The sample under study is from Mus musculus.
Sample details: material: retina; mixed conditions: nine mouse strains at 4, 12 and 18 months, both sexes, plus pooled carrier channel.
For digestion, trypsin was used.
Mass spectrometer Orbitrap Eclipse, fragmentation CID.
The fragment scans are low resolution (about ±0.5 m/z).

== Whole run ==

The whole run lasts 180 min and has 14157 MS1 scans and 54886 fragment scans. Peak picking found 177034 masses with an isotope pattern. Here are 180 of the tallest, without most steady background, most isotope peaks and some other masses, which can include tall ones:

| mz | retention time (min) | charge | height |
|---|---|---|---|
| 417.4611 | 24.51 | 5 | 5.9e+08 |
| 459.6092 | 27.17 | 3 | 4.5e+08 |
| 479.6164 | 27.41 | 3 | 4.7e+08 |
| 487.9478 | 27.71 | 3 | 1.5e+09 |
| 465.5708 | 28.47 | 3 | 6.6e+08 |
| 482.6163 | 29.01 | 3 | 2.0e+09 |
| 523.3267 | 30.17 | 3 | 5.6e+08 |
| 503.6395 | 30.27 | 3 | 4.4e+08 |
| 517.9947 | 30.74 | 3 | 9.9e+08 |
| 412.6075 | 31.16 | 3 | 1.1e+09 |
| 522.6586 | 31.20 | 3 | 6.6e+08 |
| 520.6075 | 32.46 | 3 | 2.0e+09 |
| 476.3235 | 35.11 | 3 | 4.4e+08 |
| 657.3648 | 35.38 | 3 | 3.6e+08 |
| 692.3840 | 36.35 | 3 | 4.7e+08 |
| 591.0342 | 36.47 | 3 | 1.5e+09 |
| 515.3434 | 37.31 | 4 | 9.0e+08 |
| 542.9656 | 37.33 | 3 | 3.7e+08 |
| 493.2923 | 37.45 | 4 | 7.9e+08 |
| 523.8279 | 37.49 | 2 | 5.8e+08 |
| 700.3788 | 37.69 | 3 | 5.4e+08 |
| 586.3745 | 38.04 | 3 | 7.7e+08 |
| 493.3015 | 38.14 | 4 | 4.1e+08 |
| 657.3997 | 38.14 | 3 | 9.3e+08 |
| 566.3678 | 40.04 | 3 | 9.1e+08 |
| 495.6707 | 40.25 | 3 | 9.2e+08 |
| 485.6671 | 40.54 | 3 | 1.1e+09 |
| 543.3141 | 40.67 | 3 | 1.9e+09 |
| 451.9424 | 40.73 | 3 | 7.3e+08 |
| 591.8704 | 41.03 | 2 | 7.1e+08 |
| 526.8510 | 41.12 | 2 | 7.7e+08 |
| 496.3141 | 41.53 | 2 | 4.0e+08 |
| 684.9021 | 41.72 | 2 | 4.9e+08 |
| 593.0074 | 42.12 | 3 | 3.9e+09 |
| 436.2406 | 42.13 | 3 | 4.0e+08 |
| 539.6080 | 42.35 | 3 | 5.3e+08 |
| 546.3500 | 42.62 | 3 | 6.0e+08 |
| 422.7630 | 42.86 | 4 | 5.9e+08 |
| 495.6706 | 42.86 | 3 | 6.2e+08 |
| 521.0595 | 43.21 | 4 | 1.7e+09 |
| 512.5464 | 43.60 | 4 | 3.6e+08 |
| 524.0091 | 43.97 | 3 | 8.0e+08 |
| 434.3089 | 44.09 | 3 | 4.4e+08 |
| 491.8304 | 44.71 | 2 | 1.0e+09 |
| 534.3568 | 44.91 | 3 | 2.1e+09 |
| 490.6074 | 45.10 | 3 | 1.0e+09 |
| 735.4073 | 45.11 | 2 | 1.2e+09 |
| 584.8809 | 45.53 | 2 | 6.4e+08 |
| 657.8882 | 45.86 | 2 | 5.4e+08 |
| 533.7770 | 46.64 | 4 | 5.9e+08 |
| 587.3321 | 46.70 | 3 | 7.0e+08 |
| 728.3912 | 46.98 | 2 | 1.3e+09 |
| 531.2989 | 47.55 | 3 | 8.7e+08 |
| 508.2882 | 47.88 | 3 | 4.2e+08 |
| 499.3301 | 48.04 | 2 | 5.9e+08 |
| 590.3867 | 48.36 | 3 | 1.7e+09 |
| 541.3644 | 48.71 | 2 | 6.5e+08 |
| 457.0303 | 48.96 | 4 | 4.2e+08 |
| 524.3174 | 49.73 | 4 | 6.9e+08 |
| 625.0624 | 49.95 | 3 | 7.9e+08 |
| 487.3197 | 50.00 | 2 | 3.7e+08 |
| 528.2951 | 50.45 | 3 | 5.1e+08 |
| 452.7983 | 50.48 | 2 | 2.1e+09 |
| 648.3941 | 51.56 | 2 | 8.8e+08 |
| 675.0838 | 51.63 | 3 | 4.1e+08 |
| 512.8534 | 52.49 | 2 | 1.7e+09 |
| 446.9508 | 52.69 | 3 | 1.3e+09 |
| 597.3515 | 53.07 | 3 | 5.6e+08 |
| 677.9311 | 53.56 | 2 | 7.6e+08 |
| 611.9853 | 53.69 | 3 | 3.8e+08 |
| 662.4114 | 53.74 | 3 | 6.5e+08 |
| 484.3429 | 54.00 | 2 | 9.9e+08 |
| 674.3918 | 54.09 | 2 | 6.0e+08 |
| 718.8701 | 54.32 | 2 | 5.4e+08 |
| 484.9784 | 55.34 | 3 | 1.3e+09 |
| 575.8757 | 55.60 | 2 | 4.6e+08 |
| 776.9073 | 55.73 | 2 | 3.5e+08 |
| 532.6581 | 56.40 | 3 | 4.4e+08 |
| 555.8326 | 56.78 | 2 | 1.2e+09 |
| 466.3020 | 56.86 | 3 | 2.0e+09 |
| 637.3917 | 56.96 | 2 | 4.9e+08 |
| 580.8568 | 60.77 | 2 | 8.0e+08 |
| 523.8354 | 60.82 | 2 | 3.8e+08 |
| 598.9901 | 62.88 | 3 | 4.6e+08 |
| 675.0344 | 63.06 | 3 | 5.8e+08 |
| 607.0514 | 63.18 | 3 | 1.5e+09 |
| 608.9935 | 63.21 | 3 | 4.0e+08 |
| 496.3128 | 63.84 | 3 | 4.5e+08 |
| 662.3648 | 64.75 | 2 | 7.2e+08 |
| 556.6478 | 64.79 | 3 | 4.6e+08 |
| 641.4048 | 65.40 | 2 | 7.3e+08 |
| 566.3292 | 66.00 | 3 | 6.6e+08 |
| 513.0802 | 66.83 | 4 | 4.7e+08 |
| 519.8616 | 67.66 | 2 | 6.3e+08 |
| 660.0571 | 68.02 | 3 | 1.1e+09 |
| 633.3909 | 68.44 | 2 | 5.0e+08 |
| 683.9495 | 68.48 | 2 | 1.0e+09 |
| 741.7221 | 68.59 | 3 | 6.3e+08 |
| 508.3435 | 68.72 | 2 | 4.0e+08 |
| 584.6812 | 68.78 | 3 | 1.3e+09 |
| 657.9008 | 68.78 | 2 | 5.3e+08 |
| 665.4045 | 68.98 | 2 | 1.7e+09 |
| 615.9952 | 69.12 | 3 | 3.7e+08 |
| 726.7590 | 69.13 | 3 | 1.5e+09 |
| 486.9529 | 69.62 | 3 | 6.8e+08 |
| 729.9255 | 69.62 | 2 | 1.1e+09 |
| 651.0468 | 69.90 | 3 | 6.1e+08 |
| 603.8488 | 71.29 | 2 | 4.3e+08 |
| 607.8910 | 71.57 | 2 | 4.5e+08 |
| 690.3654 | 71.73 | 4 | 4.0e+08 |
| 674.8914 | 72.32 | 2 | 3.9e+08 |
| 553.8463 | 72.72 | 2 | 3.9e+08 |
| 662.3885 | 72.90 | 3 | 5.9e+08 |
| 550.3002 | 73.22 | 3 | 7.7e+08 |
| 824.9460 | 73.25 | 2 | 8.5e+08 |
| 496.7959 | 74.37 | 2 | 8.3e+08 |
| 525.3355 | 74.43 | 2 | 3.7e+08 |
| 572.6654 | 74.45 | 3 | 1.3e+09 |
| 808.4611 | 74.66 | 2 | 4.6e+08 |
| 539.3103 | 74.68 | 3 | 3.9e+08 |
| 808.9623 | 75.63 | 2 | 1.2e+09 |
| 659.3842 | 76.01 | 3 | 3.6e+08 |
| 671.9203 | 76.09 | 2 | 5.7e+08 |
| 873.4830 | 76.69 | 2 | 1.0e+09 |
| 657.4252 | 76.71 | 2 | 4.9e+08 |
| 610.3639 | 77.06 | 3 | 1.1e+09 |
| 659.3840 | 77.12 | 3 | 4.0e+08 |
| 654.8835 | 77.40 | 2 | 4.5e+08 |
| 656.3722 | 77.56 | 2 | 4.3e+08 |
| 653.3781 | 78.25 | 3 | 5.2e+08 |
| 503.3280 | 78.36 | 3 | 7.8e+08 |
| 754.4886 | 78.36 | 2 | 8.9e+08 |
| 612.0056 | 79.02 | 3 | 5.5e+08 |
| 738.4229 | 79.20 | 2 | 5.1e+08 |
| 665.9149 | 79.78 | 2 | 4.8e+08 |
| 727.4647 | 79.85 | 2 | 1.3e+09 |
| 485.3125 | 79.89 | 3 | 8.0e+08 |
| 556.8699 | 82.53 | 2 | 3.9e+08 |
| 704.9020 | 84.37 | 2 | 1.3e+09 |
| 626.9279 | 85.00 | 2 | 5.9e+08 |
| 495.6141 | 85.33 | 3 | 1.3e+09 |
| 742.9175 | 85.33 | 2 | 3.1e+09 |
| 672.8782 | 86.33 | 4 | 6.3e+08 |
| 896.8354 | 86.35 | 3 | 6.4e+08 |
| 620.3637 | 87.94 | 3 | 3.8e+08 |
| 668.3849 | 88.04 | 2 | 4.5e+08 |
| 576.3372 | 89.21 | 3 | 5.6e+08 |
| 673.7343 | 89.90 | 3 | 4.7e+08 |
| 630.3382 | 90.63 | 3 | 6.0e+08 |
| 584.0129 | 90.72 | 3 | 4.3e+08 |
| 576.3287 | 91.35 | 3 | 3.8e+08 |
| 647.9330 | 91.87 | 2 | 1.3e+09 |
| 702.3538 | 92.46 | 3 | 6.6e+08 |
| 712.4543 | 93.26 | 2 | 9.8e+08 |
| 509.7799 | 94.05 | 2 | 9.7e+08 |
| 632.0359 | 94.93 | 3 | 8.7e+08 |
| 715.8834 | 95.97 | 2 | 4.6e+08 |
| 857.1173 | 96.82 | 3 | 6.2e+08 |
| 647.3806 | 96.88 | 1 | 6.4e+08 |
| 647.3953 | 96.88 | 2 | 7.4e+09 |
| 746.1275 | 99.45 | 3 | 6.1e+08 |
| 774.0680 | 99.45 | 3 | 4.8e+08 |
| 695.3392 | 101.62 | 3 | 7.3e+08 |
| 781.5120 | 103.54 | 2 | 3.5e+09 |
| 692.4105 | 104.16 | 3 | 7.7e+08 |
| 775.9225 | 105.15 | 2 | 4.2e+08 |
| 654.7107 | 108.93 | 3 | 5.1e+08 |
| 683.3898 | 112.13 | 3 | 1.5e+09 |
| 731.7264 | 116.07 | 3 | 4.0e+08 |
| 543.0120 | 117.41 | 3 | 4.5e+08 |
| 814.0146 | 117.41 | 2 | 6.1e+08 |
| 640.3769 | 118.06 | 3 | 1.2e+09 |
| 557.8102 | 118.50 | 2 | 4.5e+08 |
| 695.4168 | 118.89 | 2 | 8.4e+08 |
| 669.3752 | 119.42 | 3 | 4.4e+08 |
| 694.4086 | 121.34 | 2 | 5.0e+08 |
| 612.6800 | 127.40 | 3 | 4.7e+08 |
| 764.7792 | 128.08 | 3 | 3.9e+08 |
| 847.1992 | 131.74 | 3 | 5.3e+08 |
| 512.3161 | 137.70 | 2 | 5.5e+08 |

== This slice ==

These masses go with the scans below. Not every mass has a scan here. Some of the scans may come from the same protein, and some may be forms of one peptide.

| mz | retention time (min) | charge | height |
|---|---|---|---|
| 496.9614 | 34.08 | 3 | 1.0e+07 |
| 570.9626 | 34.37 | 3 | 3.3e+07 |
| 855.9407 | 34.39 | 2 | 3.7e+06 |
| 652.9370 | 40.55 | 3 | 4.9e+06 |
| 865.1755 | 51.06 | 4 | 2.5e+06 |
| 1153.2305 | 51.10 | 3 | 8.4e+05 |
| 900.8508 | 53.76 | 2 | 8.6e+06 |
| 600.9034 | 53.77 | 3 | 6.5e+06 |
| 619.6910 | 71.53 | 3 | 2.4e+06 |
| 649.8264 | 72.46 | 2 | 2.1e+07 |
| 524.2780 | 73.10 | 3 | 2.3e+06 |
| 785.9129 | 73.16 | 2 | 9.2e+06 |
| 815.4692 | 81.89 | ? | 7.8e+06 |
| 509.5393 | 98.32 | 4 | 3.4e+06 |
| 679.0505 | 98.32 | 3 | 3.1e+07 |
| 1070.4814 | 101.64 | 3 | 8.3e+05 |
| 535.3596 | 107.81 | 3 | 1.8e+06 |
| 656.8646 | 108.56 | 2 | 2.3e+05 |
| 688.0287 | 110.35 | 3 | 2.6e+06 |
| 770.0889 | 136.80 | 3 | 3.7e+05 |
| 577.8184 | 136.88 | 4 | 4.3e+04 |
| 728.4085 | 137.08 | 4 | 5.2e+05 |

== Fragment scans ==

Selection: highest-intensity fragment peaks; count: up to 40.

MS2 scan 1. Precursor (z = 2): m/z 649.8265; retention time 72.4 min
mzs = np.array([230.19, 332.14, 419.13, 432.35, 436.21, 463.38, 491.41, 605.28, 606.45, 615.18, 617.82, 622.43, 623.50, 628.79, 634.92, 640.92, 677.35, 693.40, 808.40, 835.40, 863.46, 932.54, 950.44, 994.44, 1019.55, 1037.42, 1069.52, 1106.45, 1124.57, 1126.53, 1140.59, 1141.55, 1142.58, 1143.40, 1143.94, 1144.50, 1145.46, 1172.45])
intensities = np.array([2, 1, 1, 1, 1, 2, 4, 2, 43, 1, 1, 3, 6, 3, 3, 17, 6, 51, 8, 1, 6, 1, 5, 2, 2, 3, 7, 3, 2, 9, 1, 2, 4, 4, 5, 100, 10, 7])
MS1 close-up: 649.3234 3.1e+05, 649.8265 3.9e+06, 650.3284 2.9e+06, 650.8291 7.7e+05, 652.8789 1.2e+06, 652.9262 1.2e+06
Shortlist:
#1 (+304.21)-WDAWSSSR [confident]
Annotated peaks:
a_1: 463.38
b_1: 491.41
b_2: 606.45
y_5: 622.43
precursor-H2O++: 640.92
b_3: 677.35
y_6: 693.40
y_7: 808.40
b_4: 863.46
b_5-H2O: 932.54
b_5: 950.44
b_6-H2O: 1019.55
b_6: 1037.42
b_7-H2O: 1106.45
b_7: 1124.57

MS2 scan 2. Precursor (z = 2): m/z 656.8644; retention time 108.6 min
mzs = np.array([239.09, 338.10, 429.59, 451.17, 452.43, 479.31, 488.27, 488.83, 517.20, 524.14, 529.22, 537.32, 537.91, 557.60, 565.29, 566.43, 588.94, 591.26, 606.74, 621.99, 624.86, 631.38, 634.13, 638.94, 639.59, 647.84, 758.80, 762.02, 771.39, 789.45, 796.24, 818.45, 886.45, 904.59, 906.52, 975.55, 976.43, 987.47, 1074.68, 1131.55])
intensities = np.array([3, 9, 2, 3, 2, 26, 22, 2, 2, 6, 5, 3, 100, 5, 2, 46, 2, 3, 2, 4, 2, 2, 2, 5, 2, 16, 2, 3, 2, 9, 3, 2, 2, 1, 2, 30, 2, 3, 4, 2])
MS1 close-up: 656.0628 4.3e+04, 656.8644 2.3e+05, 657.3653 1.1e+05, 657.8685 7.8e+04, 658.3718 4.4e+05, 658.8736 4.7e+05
Shortlist:
#1 (+304.21)-VINGTWVGY [confident]
Annotated peaks:
y_2: 239.09
y_3: 338.10
b_2: 517.20
y_4: 524.14
b_3: 631.38
precursor-H2O++: 647.84
b_5-H2O: 771.39
b_5: 789.45
y_7: 796.24
b_6: 975.55
b_6 M+1: 976.43
b_7: 1074.68
b_8: 1131.55

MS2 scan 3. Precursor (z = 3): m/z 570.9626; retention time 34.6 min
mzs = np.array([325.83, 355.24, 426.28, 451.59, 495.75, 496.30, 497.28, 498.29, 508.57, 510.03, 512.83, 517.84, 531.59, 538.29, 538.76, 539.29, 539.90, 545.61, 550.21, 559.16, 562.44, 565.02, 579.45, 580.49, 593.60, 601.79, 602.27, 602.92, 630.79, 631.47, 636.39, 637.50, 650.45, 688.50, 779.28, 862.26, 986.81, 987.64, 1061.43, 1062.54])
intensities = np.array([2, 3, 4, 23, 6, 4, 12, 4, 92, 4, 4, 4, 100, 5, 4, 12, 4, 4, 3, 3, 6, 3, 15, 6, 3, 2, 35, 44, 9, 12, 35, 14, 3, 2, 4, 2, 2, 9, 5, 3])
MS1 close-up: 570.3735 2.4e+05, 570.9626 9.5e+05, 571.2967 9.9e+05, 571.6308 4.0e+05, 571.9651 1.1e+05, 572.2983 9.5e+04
Shortlist:
#1 (+42.01)-AEQHGAPEQAAAGK(+304.21) [confident]
Annotated peaks:
y_4++: 325.83
y_1: 451.59
y_2: 508.57
b_10++: 531.59
y_8++: 538.76
y_3-NH3: 562.44
y_3: 579.45
y_3 M+1: 580.49
b_12++ or y_10++: 602.27
b_13++: 630.79
b_6: 636.39
b_6 M+1: 637.50
y_4: 650.45
b_10: 1061.43
b_10 M+1: 1062.54

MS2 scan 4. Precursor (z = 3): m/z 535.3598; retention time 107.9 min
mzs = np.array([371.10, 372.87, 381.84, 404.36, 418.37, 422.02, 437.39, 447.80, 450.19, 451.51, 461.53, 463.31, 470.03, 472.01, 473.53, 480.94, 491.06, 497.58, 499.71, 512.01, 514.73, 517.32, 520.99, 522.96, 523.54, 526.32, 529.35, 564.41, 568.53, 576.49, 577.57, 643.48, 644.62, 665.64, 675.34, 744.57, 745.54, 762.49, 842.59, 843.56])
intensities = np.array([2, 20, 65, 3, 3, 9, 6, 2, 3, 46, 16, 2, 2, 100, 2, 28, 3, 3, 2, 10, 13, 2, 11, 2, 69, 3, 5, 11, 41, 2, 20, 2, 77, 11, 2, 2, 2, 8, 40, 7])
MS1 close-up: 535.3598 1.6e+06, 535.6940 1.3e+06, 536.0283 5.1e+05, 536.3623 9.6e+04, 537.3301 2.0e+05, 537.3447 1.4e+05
Shortlist:
#1 (+304.21)-LLLPTPTIK(+304.21) [confident]
Annotated peaks:
y_4-H2O++: 372.87
y_4++: 381.84
b_1: 418.37
b_5++: 422.02
y_1: 451.51
b_6-H2O++: 461.53
y_6++: 480.94
b_7-H2O++: 512.01
b_7++: 520.99
y_2: 564.41
b_8-H2O++: 568.53
b_8++: 577.57
b_3: 644.62
y_3: 665.64
y_4-H2O: 744.57
y_4-NH3: 745.54
y_4: 762.49
b_5: 842.59
b_5 M+1: 843.56

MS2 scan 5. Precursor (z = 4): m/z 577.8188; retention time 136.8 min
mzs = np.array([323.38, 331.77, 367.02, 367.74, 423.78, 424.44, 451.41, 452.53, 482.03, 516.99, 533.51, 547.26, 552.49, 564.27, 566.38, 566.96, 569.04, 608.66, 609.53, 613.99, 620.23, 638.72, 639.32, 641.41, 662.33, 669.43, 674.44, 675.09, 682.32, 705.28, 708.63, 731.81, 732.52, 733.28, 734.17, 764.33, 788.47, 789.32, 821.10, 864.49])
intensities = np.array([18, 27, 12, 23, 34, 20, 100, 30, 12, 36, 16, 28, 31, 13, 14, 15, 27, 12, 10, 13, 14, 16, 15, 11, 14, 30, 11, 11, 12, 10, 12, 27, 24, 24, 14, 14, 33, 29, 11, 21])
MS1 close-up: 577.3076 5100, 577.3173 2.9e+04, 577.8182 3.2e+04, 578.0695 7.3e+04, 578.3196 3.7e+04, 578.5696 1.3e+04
Shortlist:
#1 (+304.21)-NNEALDAALFYLSMK(+304.21) [confident]
Annotated peaks:
b_5++: 423.78
y_1: 451.41
y_1 M+1: 452.53
b_7++: 516.99
b_2: 533.51
b_8++: 552.49
b_3: 662.33
y_3: 669.43
y_9++: 674.44
b_10++: 682.32
y_10++: 731.81
y_11++: 788.47

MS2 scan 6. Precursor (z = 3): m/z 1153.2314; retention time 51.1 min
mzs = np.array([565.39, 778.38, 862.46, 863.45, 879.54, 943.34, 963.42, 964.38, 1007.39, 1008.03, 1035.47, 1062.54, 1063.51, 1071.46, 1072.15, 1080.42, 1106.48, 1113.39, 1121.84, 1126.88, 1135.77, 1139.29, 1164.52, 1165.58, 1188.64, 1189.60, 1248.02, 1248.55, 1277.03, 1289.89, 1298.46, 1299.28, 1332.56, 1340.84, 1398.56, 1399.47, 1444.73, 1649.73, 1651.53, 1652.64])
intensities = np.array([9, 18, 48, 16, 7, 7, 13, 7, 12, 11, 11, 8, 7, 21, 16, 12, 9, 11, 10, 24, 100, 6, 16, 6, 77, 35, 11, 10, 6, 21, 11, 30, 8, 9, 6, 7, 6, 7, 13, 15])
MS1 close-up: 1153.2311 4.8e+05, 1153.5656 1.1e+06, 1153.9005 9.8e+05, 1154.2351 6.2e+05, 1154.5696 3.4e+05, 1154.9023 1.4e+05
Shortlist:
#1 (+304.21)-MQVDQEEPHTEEQQQQPQTPAENK(+304.21) [confident]
Annotated peaks:
y_2: 565.39
b_4: 778.38
y_5: 862.46
y_5 M+1: 863.45
b_12++: 879.54
b_13++: 943.34
y_6: 963.42
y_6 M+1: 964.38
b_14++: 1007.39
b_6: 1035.47
b_15-H2O++: 1062.54
b_15++: 1071.46
b_16++: 1135.77
b_7: 1164.52
b_7 M+1: 1165.58
y_8: 1188.64
y_8 M+1: 1189.60
b_18++: 1248.02
y_19++: 1277.03
b_19++: 1298.46
y_20++: 1340.84
b_9: 1398.56
y_10: 1444.73

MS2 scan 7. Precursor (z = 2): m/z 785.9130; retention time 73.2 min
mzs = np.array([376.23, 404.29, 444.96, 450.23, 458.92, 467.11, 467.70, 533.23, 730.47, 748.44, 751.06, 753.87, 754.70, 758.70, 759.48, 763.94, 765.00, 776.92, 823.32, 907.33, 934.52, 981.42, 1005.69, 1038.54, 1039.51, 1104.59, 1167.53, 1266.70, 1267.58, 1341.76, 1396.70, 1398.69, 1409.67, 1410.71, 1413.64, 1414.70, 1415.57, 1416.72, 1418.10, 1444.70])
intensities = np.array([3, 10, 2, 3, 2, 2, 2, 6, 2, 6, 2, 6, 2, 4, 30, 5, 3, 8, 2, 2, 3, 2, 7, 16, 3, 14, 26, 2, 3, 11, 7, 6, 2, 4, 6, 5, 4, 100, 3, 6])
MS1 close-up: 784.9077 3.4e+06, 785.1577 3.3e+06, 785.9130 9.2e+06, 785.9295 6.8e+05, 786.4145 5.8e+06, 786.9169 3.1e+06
Shortlist:
#1 (+304.21)-VEGGTWAVYER [confident]
Annotated peaks:
a_1: 376.23
b_1: 404.29
y_3-NH3: 450.23
y_3: 467.11
b_2: 533.23
b_5-H2O: 730.47
b_5: 748.44
precursor-H2O++: 776.92
y_6: 823.32
y_7-NH3: 907.33
b_6: 934.52
y_8: 981.42
y_9: 1038.54
y_9 M+1: 1039.51
b_8: 1104.59
y_10: 1167.53
b_9: 1267.58
b_10: 1396.70

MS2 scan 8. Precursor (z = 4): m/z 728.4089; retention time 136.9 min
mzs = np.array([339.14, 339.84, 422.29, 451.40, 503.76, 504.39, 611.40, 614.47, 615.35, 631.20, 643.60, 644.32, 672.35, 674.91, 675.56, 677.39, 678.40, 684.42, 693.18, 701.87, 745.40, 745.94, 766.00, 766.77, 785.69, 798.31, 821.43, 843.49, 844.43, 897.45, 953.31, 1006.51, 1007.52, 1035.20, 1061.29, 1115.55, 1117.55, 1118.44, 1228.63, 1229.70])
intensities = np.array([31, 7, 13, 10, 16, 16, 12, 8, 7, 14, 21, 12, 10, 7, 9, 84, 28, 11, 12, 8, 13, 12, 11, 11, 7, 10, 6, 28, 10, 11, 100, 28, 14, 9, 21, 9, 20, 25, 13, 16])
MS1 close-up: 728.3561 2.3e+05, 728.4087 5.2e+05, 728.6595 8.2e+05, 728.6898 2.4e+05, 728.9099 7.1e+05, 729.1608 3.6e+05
Shortlist:
#1 (+304.21)-NPDVLYPSLNIGSFDLAIPEK(+304.21) [probable]
Annotated peaks:
y_3++: 339.14
y_1: 451.40
b_3-NH3: 614.47
b_3: 631.20
y_3: 677.39
y_3 M+1: 678.40
b_11++: 766.00
b_12-H2O++: 785.69
b_5: 843.49
b_5 M+1: 844.43
y_15++: 953.31
b_6: 1006.51
b_6 M+1: 1007.52
b_17++: 1061.29
b_18++: 1117.55

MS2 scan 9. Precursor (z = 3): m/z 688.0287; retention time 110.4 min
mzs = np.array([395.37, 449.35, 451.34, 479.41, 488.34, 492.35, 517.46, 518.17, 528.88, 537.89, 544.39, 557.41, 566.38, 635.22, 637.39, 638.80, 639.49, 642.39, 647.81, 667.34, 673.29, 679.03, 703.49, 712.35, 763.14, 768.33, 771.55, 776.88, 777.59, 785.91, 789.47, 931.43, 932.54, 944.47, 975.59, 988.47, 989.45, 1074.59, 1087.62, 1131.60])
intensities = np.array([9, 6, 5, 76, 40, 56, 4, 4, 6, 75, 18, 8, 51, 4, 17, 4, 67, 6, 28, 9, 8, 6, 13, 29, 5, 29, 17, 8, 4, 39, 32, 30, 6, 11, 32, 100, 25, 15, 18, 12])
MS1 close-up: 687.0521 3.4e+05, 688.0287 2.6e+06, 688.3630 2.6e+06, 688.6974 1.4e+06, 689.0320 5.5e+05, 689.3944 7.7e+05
Against scan 2, this peptide measures about 749.35 Da heavier. Recurring here: that scan's b_2, b_5, b_6, b_7 and b_8. Shifted by that mass: scan 2's y_2 to 988.47 (y_8 here), y_3 to 1087.62 (y_9 here).
Shortlist:
#1 (+304.21)-VINGTWVGYEFPGYR [confident]
Annotated peaks:
y_3: 395.37
y_4: 492.35
b_2: 517.46
b_7-H2O++: 528.88
b_7++: 537.89
y_9++: 544.39
b_8-H2O++: 557.41
b_8++: 566.38
y_10++: 637.39
b_9-H2O++: 638.80
y_5: 639.49
b_9++: 647.81
y_11-H2O++: 679.03
b_10-H2O++: 703.49
b_10++: 712.35
y_6: 768.33
b_5-H2O: 771.55
b_11-H2O++: 776.88
b_11++: 785.91
b_5: 789.47
y_7: 931.43
y_7 M+1: 932.54
b_14++: 944.47
b_6: 975.59
y_8: 988.47
y_8 M+1: 989.45
b_7: 1074.59
y_9: 1087.62
b_8: 1131.60

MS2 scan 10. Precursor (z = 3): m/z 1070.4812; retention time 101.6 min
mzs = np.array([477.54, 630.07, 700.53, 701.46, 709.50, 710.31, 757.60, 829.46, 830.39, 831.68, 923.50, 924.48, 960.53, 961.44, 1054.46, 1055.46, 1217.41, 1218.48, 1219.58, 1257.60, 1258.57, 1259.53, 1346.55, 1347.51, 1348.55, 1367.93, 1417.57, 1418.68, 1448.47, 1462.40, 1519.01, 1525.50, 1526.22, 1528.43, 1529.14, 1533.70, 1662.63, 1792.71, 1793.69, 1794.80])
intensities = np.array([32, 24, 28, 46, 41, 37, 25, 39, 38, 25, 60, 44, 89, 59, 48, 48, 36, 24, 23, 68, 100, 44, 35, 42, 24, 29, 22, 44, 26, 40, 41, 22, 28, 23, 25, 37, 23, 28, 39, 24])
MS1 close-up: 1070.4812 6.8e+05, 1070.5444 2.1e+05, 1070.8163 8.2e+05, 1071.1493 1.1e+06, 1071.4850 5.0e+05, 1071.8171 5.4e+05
Shortlist:
#1 (+304.21)-GDFNGQMYETTEDC(+57.02)PSIMEQFHLR [probable]
Annotated peaks:
y_5: 700.53
y_11++: 709.50
y_6: 829.46
y_13++: 831.68
b_6: 923.50
b_6 M+1: 924.48
y_7: 960.53
y_7 M+1: 961.44
b_7: 1054.46
b_8: 1217.41
b_8 M+1: 1218.48
y_10: 1257.60
b_9: 1346.55
y_11: 1417.57
b_13: 1792.71

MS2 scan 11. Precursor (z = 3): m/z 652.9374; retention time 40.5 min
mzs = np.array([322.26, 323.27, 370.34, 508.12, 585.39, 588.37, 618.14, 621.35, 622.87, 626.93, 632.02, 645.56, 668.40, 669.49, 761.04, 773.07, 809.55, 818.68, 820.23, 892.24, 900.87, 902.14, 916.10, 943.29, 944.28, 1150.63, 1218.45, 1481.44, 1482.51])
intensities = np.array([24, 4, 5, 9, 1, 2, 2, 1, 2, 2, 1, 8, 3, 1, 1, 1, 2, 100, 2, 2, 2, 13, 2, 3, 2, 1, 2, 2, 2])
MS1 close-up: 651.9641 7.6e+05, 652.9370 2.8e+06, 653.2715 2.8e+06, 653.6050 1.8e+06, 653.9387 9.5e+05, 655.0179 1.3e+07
Shortlist:
#1 (+304.21)-RYDC(+57.02)DC(+57.02)DC(+57.02)ADFR [confident]
Annotated peaks:
y_2: 322.26
b_3++: 370.34
y_4 or b_5++: 508.12
b_7++: 645.56
y_5: 668.40
y_5 M+1: 669.49
b_10++: 818.68
y_7: 943.29
y_7 M+1: 944.28
y_9: 1218.45

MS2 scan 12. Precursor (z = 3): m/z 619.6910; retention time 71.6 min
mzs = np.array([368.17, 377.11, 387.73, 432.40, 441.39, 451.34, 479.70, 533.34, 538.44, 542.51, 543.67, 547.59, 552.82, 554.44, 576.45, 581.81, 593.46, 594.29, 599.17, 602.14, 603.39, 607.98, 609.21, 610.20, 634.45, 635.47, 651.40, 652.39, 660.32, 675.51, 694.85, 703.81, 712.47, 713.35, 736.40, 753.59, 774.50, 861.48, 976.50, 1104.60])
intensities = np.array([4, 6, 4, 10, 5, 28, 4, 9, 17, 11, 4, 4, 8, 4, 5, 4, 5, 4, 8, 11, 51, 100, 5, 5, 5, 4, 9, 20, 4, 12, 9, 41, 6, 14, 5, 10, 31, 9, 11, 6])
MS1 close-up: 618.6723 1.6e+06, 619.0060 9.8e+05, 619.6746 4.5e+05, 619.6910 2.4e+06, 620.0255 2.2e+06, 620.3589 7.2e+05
Shortlist:
#1 (+304.21)-LSGIVSDQTNSK(+304.21) [confident]
Annotated peaks:
y_5++: 441.39
y_1: 451.34
y_7-H2O++: 533.34
y_2: 538.44
y_7++: 542.51
b_8++: 552.82
b_9++: 603.39
y_3-H2O: 634.45
b_10-H2O++: 651.40
y_3: 652.39
b_10++: 660.32
b_4: 675.51
b_11-H2O++: 694.85
b_11++: 703.81
y_4-NH3: 736.40
y_4: 753.59
b_5: 774.50
b_6: 861.48
b_7: 976.50
b_8: 1104.60

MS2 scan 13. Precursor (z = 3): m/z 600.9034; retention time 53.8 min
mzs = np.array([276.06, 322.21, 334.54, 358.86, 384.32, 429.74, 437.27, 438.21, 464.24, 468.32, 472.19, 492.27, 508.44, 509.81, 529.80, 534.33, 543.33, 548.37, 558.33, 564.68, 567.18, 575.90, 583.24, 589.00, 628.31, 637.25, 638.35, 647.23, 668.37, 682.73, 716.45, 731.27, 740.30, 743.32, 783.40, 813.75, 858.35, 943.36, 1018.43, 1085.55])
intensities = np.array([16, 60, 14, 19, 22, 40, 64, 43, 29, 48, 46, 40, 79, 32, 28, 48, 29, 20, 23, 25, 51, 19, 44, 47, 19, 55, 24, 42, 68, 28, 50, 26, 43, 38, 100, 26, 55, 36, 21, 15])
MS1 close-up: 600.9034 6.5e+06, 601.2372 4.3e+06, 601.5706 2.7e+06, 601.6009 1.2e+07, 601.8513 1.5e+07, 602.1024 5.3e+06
Relative to scan 11, the neutral mass is about 156.10 Da lighter. Shared peaks include scan 11's y_2, y_5 and y_7. Moved by the same mass, divided by the ion's charge: scan 11's b_7++ to 567.18 (b_6++ here), b_10++ to 740.30 (b_9++ here).
Shortlist:
#1 (+304.21)-YDC(+57.02)DC(+57.02)DC(+57.02)ADFR [confident]
Annotated peaks:
y_2: 322.21
y_5++: 334.54
y_3: 437.27
b_1: 468.32
y_7++: 472.19
y_4: 508.44
b_5++: 509.81
y_8++: 529.80
b_6-H2O++: 558.33
b_6++: 567.18
b_2: 583.24
b_7++: 647.23
y_5: 668.37
b_8++: 682.73
b_9-H2O++: 731.27
b_9++: 740.30
b_3: 743.32
y_6: 783.40
b_10++: 813.75
b_4: 858.35
y_7: 943.36
b_5: 1018.43

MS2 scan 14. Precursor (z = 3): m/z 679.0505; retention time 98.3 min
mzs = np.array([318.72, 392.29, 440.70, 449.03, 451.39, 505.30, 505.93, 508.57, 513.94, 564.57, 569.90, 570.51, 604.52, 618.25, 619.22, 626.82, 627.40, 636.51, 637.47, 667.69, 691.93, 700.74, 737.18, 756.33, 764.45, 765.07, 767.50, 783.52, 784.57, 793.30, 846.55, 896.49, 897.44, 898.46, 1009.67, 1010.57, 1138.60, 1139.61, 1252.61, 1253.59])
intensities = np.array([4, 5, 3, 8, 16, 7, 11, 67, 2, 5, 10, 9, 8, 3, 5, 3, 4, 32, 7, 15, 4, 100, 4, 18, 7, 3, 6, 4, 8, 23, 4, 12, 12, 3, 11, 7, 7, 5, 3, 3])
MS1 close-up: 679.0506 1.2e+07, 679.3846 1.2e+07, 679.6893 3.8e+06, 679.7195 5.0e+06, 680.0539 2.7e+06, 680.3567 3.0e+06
Shortlist:
#1 (+304.21)-VTVYELENFQGK(+304.21) [confident]
Annotated peaks:
y_3++: 318.72
y_4++: 392.29
y_1: 451.39
y_2: 508.57
y_6++: 513.94
b_7++: 569.90
y_7++: 570.51
b_3: 604.52
y_3: 636.51
y_3 M+1: 637.47
b_9++: 700.74
b_10++: 764.45
b_4: 767.50
y_4: 783.52
b_11++: 793.30
b_5: 896.49
y_5: 897.44
y_5 M+1: 898.46
b_6: 1009.67
b_6 M+1: 1010.57
b_7: 1138.60
b_8: 1252.61
b_8 M+1: 1253.59

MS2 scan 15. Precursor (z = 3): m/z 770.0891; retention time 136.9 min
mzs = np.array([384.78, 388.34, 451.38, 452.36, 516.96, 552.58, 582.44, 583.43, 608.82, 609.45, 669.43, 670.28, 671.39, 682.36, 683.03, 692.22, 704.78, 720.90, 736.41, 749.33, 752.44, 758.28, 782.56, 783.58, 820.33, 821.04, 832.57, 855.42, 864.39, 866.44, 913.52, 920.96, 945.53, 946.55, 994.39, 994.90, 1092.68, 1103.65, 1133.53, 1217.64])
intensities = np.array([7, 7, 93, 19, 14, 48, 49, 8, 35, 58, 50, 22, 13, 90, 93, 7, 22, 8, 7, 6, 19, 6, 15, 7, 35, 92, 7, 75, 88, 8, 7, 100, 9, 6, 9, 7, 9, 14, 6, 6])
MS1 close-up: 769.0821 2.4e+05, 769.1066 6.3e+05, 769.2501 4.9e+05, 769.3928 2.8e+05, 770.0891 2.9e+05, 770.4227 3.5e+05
The same neutral mass as scan 5, in a different charge state and at about the same time. Shared peaks include that scan's b_7++, b_8++, b_10++, y_1 and y_3.
Shortlist:
#1 (+304.21)-NNEALDAALFYLSMK(+304.21) [confident]
Annotated peaks:
y_1: 451.38
y_1 M+1: 452.36
b_7++: 516.96
b_8++: 552.58
y_2: 582.44
y_2 M+1: 583.43
b_9++: 608.82
y_3: 669.43
y_3 M+1: 670.28
b_10++: 682.36
y_4: 782.56
y_4 M+1: 783.58
b_12++: 820.33
b_13++: 864.39
y_5 or y_14++: 945.53
y_6: 1092.68
b_8: 1103.65

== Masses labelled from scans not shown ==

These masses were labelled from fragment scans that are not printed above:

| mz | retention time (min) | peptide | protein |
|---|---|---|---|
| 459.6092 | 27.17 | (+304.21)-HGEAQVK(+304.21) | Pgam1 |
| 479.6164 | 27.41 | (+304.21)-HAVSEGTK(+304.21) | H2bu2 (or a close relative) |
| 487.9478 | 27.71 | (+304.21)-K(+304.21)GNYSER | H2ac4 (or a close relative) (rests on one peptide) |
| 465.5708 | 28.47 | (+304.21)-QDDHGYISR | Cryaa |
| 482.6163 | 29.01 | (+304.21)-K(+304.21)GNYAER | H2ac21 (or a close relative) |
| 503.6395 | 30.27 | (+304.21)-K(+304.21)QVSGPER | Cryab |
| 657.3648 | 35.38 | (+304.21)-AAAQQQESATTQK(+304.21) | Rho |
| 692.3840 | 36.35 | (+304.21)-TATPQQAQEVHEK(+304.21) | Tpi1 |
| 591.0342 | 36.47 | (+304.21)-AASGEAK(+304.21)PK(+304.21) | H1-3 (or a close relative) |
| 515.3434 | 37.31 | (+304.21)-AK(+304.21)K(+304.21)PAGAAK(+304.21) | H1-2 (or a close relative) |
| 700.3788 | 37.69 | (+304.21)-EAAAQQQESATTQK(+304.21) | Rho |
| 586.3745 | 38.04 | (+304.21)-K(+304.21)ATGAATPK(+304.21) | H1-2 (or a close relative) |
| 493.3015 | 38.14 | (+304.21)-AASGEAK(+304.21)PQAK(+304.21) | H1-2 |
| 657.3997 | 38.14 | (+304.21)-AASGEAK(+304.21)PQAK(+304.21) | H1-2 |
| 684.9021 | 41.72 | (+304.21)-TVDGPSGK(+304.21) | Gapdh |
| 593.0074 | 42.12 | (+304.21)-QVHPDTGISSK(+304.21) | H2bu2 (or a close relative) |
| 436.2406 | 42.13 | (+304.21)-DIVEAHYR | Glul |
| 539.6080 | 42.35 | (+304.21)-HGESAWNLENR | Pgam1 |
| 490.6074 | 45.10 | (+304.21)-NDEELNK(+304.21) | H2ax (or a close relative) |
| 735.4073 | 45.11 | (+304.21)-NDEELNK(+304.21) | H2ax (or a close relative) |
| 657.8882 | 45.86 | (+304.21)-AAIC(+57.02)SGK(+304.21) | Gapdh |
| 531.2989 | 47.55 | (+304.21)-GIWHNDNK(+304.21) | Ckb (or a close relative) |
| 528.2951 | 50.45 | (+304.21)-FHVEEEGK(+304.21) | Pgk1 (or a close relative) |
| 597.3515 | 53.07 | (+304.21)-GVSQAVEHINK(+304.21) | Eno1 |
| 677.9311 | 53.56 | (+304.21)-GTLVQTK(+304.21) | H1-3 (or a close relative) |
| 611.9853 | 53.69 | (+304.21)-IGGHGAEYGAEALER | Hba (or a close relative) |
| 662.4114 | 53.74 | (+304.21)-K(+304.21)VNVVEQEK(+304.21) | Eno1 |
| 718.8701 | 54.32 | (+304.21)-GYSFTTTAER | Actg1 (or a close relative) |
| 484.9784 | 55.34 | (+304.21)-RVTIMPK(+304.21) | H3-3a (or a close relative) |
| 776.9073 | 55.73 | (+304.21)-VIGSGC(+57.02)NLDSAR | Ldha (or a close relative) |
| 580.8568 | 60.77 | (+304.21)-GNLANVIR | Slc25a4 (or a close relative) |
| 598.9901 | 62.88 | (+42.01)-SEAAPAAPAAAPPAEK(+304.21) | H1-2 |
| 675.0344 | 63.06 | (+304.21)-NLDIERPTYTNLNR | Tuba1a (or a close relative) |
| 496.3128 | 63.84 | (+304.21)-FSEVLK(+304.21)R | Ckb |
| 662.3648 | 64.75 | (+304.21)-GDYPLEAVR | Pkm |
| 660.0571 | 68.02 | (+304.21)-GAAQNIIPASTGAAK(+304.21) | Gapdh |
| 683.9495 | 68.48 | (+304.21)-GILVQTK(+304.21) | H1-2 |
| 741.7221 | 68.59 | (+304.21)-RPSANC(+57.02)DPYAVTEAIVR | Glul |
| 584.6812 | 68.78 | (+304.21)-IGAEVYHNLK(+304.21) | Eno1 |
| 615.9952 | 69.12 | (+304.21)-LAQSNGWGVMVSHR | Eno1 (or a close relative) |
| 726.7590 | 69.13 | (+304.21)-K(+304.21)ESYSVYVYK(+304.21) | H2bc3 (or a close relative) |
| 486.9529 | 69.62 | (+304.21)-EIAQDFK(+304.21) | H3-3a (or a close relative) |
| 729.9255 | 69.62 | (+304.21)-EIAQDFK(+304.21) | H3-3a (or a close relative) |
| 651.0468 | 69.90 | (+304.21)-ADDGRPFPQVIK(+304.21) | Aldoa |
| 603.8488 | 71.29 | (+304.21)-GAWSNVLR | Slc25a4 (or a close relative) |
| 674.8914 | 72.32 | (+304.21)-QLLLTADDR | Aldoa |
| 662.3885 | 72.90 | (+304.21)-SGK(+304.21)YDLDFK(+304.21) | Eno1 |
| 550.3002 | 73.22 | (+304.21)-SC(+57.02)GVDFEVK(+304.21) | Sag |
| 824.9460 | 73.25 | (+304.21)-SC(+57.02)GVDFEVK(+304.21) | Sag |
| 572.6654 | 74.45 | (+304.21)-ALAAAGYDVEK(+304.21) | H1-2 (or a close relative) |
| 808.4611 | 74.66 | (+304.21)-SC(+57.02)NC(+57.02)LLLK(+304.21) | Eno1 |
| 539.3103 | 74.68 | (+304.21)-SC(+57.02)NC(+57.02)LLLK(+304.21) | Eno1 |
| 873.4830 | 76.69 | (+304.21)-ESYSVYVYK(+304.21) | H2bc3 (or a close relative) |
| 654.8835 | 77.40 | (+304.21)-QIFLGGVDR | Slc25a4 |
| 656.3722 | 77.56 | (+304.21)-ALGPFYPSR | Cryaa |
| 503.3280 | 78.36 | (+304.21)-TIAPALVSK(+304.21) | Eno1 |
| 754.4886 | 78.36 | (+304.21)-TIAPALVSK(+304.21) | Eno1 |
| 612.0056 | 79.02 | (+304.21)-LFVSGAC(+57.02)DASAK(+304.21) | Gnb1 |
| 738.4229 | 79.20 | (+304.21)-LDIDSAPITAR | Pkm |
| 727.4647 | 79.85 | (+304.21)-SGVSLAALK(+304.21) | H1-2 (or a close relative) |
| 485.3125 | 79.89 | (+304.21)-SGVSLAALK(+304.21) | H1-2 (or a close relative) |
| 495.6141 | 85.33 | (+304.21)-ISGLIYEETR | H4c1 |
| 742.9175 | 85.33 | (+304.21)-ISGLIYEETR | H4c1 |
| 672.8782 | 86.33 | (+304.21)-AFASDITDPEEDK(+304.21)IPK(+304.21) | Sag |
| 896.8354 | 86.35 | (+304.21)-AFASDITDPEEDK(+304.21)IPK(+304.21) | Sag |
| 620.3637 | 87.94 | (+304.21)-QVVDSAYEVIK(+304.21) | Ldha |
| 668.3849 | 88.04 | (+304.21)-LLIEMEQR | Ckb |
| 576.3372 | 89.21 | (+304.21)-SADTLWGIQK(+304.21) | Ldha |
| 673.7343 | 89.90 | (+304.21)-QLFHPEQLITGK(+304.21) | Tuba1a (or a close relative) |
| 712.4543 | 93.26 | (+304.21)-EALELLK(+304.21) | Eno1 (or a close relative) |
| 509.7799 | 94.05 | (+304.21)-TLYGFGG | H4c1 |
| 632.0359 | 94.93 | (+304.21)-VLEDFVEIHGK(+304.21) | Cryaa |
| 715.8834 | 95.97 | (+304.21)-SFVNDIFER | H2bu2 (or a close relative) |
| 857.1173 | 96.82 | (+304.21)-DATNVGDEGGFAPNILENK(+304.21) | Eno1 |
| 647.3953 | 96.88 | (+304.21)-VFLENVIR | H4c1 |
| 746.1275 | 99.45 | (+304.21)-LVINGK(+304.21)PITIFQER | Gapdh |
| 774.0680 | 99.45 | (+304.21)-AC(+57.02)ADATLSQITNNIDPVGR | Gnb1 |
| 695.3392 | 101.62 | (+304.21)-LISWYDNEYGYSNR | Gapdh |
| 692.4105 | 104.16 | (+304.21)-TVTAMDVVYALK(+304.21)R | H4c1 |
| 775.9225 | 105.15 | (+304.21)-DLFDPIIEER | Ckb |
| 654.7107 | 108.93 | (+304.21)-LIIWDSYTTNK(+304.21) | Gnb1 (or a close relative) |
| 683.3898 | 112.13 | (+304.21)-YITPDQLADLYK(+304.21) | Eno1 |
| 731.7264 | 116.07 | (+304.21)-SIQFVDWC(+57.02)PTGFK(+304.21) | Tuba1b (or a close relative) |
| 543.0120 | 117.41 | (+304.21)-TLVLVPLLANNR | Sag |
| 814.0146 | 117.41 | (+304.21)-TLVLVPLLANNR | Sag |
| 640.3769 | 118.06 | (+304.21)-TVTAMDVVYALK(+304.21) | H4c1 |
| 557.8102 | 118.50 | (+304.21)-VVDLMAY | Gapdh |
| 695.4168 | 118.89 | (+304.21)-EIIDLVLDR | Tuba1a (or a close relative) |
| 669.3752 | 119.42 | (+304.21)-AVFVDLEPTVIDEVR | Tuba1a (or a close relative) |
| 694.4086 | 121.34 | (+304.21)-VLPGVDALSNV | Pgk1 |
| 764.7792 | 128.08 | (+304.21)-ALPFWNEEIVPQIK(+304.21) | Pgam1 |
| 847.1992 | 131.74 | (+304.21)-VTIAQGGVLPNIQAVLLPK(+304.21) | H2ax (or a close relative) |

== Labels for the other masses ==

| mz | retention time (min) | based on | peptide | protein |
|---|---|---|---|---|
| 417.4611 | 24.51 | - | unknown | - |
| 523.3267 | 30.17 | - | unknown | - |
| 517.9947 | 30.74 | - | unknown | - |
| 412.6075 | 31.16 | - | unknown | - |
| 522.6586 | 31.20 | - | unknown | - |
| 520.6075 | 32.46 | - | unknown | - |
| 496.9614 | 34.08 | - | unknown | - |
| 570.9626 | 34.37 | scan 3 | (+42.01)-AEQHGAPEQAAAGK(+304.21) | Crybb3 |
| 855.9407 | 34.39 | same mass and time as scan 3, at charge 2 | (+42.01)-AEQHGAPEQAAAGK(+304.21) | Crybb3 |
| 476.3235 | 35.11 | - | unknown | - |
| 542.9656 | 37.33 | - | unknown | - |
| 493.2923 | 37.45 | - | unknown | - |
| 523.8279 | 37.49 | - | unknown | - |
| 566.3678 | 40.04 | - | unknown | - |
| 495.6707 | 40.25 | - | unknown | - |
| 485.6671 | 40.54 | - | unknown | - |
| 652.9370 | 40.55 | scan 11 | (+304.21)-RYDC(+57.02)DC(+57.02)DC(+57.02)ADFR | Crygs |
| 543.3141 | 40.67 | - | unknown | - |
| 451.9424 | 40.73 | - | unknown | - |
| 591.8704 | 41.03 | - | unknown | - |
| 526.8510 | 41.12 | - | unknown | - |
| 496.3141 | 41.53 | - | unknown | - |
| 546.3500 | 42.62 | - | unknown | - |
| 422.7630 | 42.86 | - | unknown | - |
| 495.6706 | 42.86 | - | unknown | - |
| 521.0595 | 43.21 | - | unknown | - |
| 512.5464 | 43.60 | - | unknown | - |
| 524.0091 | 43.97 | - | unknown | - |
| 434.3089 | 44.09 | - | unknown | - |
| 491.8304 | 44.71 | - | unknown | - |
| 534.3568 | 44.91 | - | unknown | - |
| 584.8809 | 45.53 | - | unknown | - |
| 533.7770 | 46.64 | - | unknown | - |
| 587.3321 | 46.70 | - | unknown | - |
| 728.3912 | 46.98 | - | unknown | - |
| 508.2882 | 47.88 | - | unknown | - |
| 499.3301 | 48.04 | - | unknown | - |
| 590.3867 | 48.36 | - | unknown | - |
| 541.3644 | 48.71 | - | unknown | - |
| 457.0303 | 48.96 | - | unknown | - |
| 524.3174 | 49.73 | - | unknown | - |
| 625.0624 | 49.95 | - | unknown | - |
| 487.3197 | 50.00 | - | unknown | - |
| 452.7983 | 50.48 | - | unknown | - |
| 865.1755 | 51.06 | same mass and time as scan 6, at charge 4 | (+304.21)-MQVDQEEPHTEEQQQQPQTPAENK(+304.21) | Hspa4 |
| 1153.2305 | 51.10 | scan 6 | (+304.21)-MQVDQEEPHTEEQQQQPQTPAENK(+304.21) | Hspa4 |
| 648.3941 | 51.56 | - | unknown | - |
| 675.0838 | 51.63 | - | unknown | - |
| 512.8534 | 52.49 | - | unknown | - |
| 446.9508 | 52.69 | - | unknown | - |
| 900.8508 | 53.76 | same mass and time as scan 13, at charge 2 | (+304.21)-YDC(+57.02)DC(+57.02)DC(+57.02)ADFR | Crygs |
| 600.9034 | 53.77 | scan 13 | (+304.21)-YDC(+57.02)DC(+57.02)DC(+57.02)ADFR | Crygs |
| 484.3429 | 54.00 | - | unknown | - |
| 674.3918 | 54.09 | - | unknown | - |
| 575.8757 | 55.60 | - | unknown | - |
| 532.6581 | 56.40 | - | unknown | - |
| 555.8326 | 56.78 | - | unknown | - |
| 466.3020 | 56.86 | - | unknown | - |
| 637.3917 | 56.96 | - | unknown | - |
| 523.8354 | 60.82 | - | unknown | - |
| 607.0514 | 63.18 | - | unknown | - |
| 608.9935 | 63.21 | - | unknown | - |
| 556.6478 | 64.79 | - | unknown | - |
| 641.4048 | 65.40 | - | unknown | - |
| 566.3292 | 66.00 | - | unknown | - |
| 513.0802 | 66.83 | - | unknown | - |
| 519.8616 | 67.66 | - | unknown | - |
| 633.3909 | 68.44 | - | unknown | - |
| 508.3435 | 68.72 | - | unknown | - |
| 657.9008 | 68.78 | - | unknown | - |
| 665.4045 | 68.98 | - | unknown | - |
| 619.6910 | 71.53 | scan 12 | (+304.21)-LSGIVSDQTNSK(+304.21) | Dmxl2 |
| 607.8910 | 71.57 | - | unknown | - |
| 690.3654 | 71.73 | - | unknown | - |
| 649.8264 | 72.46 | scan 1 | (+304.21)-WDAWSSSR | Crybb3 |
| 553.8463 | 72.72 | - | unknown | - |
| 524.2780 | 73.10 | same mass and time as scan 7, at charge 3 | (+304.21)-VEGGTWAVYER | Crygs |
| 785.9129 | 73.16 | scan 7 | (+304.21)-VEGGTWAVYER | Crygs |
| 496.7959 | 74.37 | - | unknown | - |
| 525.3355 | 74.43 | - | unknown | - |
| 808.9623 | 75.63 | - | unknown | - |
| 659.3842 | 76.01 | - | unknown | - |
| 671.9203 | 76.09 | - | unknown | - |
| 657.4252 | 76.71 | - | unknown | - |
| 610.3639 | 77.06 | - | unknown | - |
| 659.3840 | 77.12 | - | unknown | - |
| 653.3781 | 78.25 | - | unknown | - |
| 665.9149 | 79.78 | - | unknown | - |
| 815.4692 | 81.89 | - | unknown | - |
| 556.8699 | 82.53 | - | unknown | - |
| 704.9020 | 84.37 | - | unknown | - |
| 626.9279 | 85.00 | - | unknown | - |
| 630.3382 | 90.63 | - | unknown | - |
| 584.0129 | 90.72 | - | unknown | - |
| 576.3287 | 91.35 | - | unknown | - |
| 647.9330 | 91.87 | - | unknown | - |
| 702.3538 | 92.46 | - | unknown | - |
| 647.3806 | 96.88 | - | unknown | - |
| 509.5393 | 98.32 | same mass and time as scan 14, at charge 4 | (+304.21)-VTVYELENFQGK(+304.21) | Crybb3 |
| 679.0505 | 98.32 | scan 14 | (+304.21)-VTVYELENFQGK(+304.21) | Crybb3 |
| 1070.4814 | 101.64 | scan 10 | (+304.21)-GDFNGQMYETTEDC(+57.02)PSIMEQFHLR | Crygs |
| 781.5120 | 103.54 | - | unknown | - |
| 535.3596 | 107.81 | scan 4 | (+304.21)-LLLPTPTIK(+304.21) | Ccar1 |
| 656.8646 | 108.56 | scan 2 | (+304.21)-VINGTWVGY | Crybb3 |
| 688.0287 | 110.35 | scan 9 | (+304.21)-VINGTWVGYEFPGYR | Crybb3 |
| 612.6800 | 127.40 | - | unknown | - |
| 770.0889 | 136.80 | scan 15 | (+304.21)-NNEALDAALFYLSMK(+304.21) | Dmxl2 |
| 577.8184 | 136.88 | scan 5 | (+304.21)-NNEALDAALFYLSMK(+304.21) | Dmxl2 |
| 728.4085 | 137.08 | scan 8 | (+304.21)-NPDVLYPSLNIGSFDLAIPEK(+304.21) | Alg2 |
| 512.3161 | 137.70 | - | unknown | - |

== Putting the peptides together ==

- Scans 1, 2, 3, 9 and 14: 5 peptides of Beta-crystallin B3 (Crybb3, Q9JJU9). These scans cover residues 2-15, 26-37, 89-96 and 153-167 of its 211 residues.
- Scans 5, 12 and 15: 2 peptides of DmX-like protein 2 (Dmxl2, Q8BPN8). These scans cover residues 1198-1209 and 1659-1673 of its 3032 residues.
- Scans 7, 10, 11 and 13: 4 peptides of Gamma-crystallin S (Crygs, O35486). These scans cover residues 20-31, 42-52 and 102-125 of its 178 residues.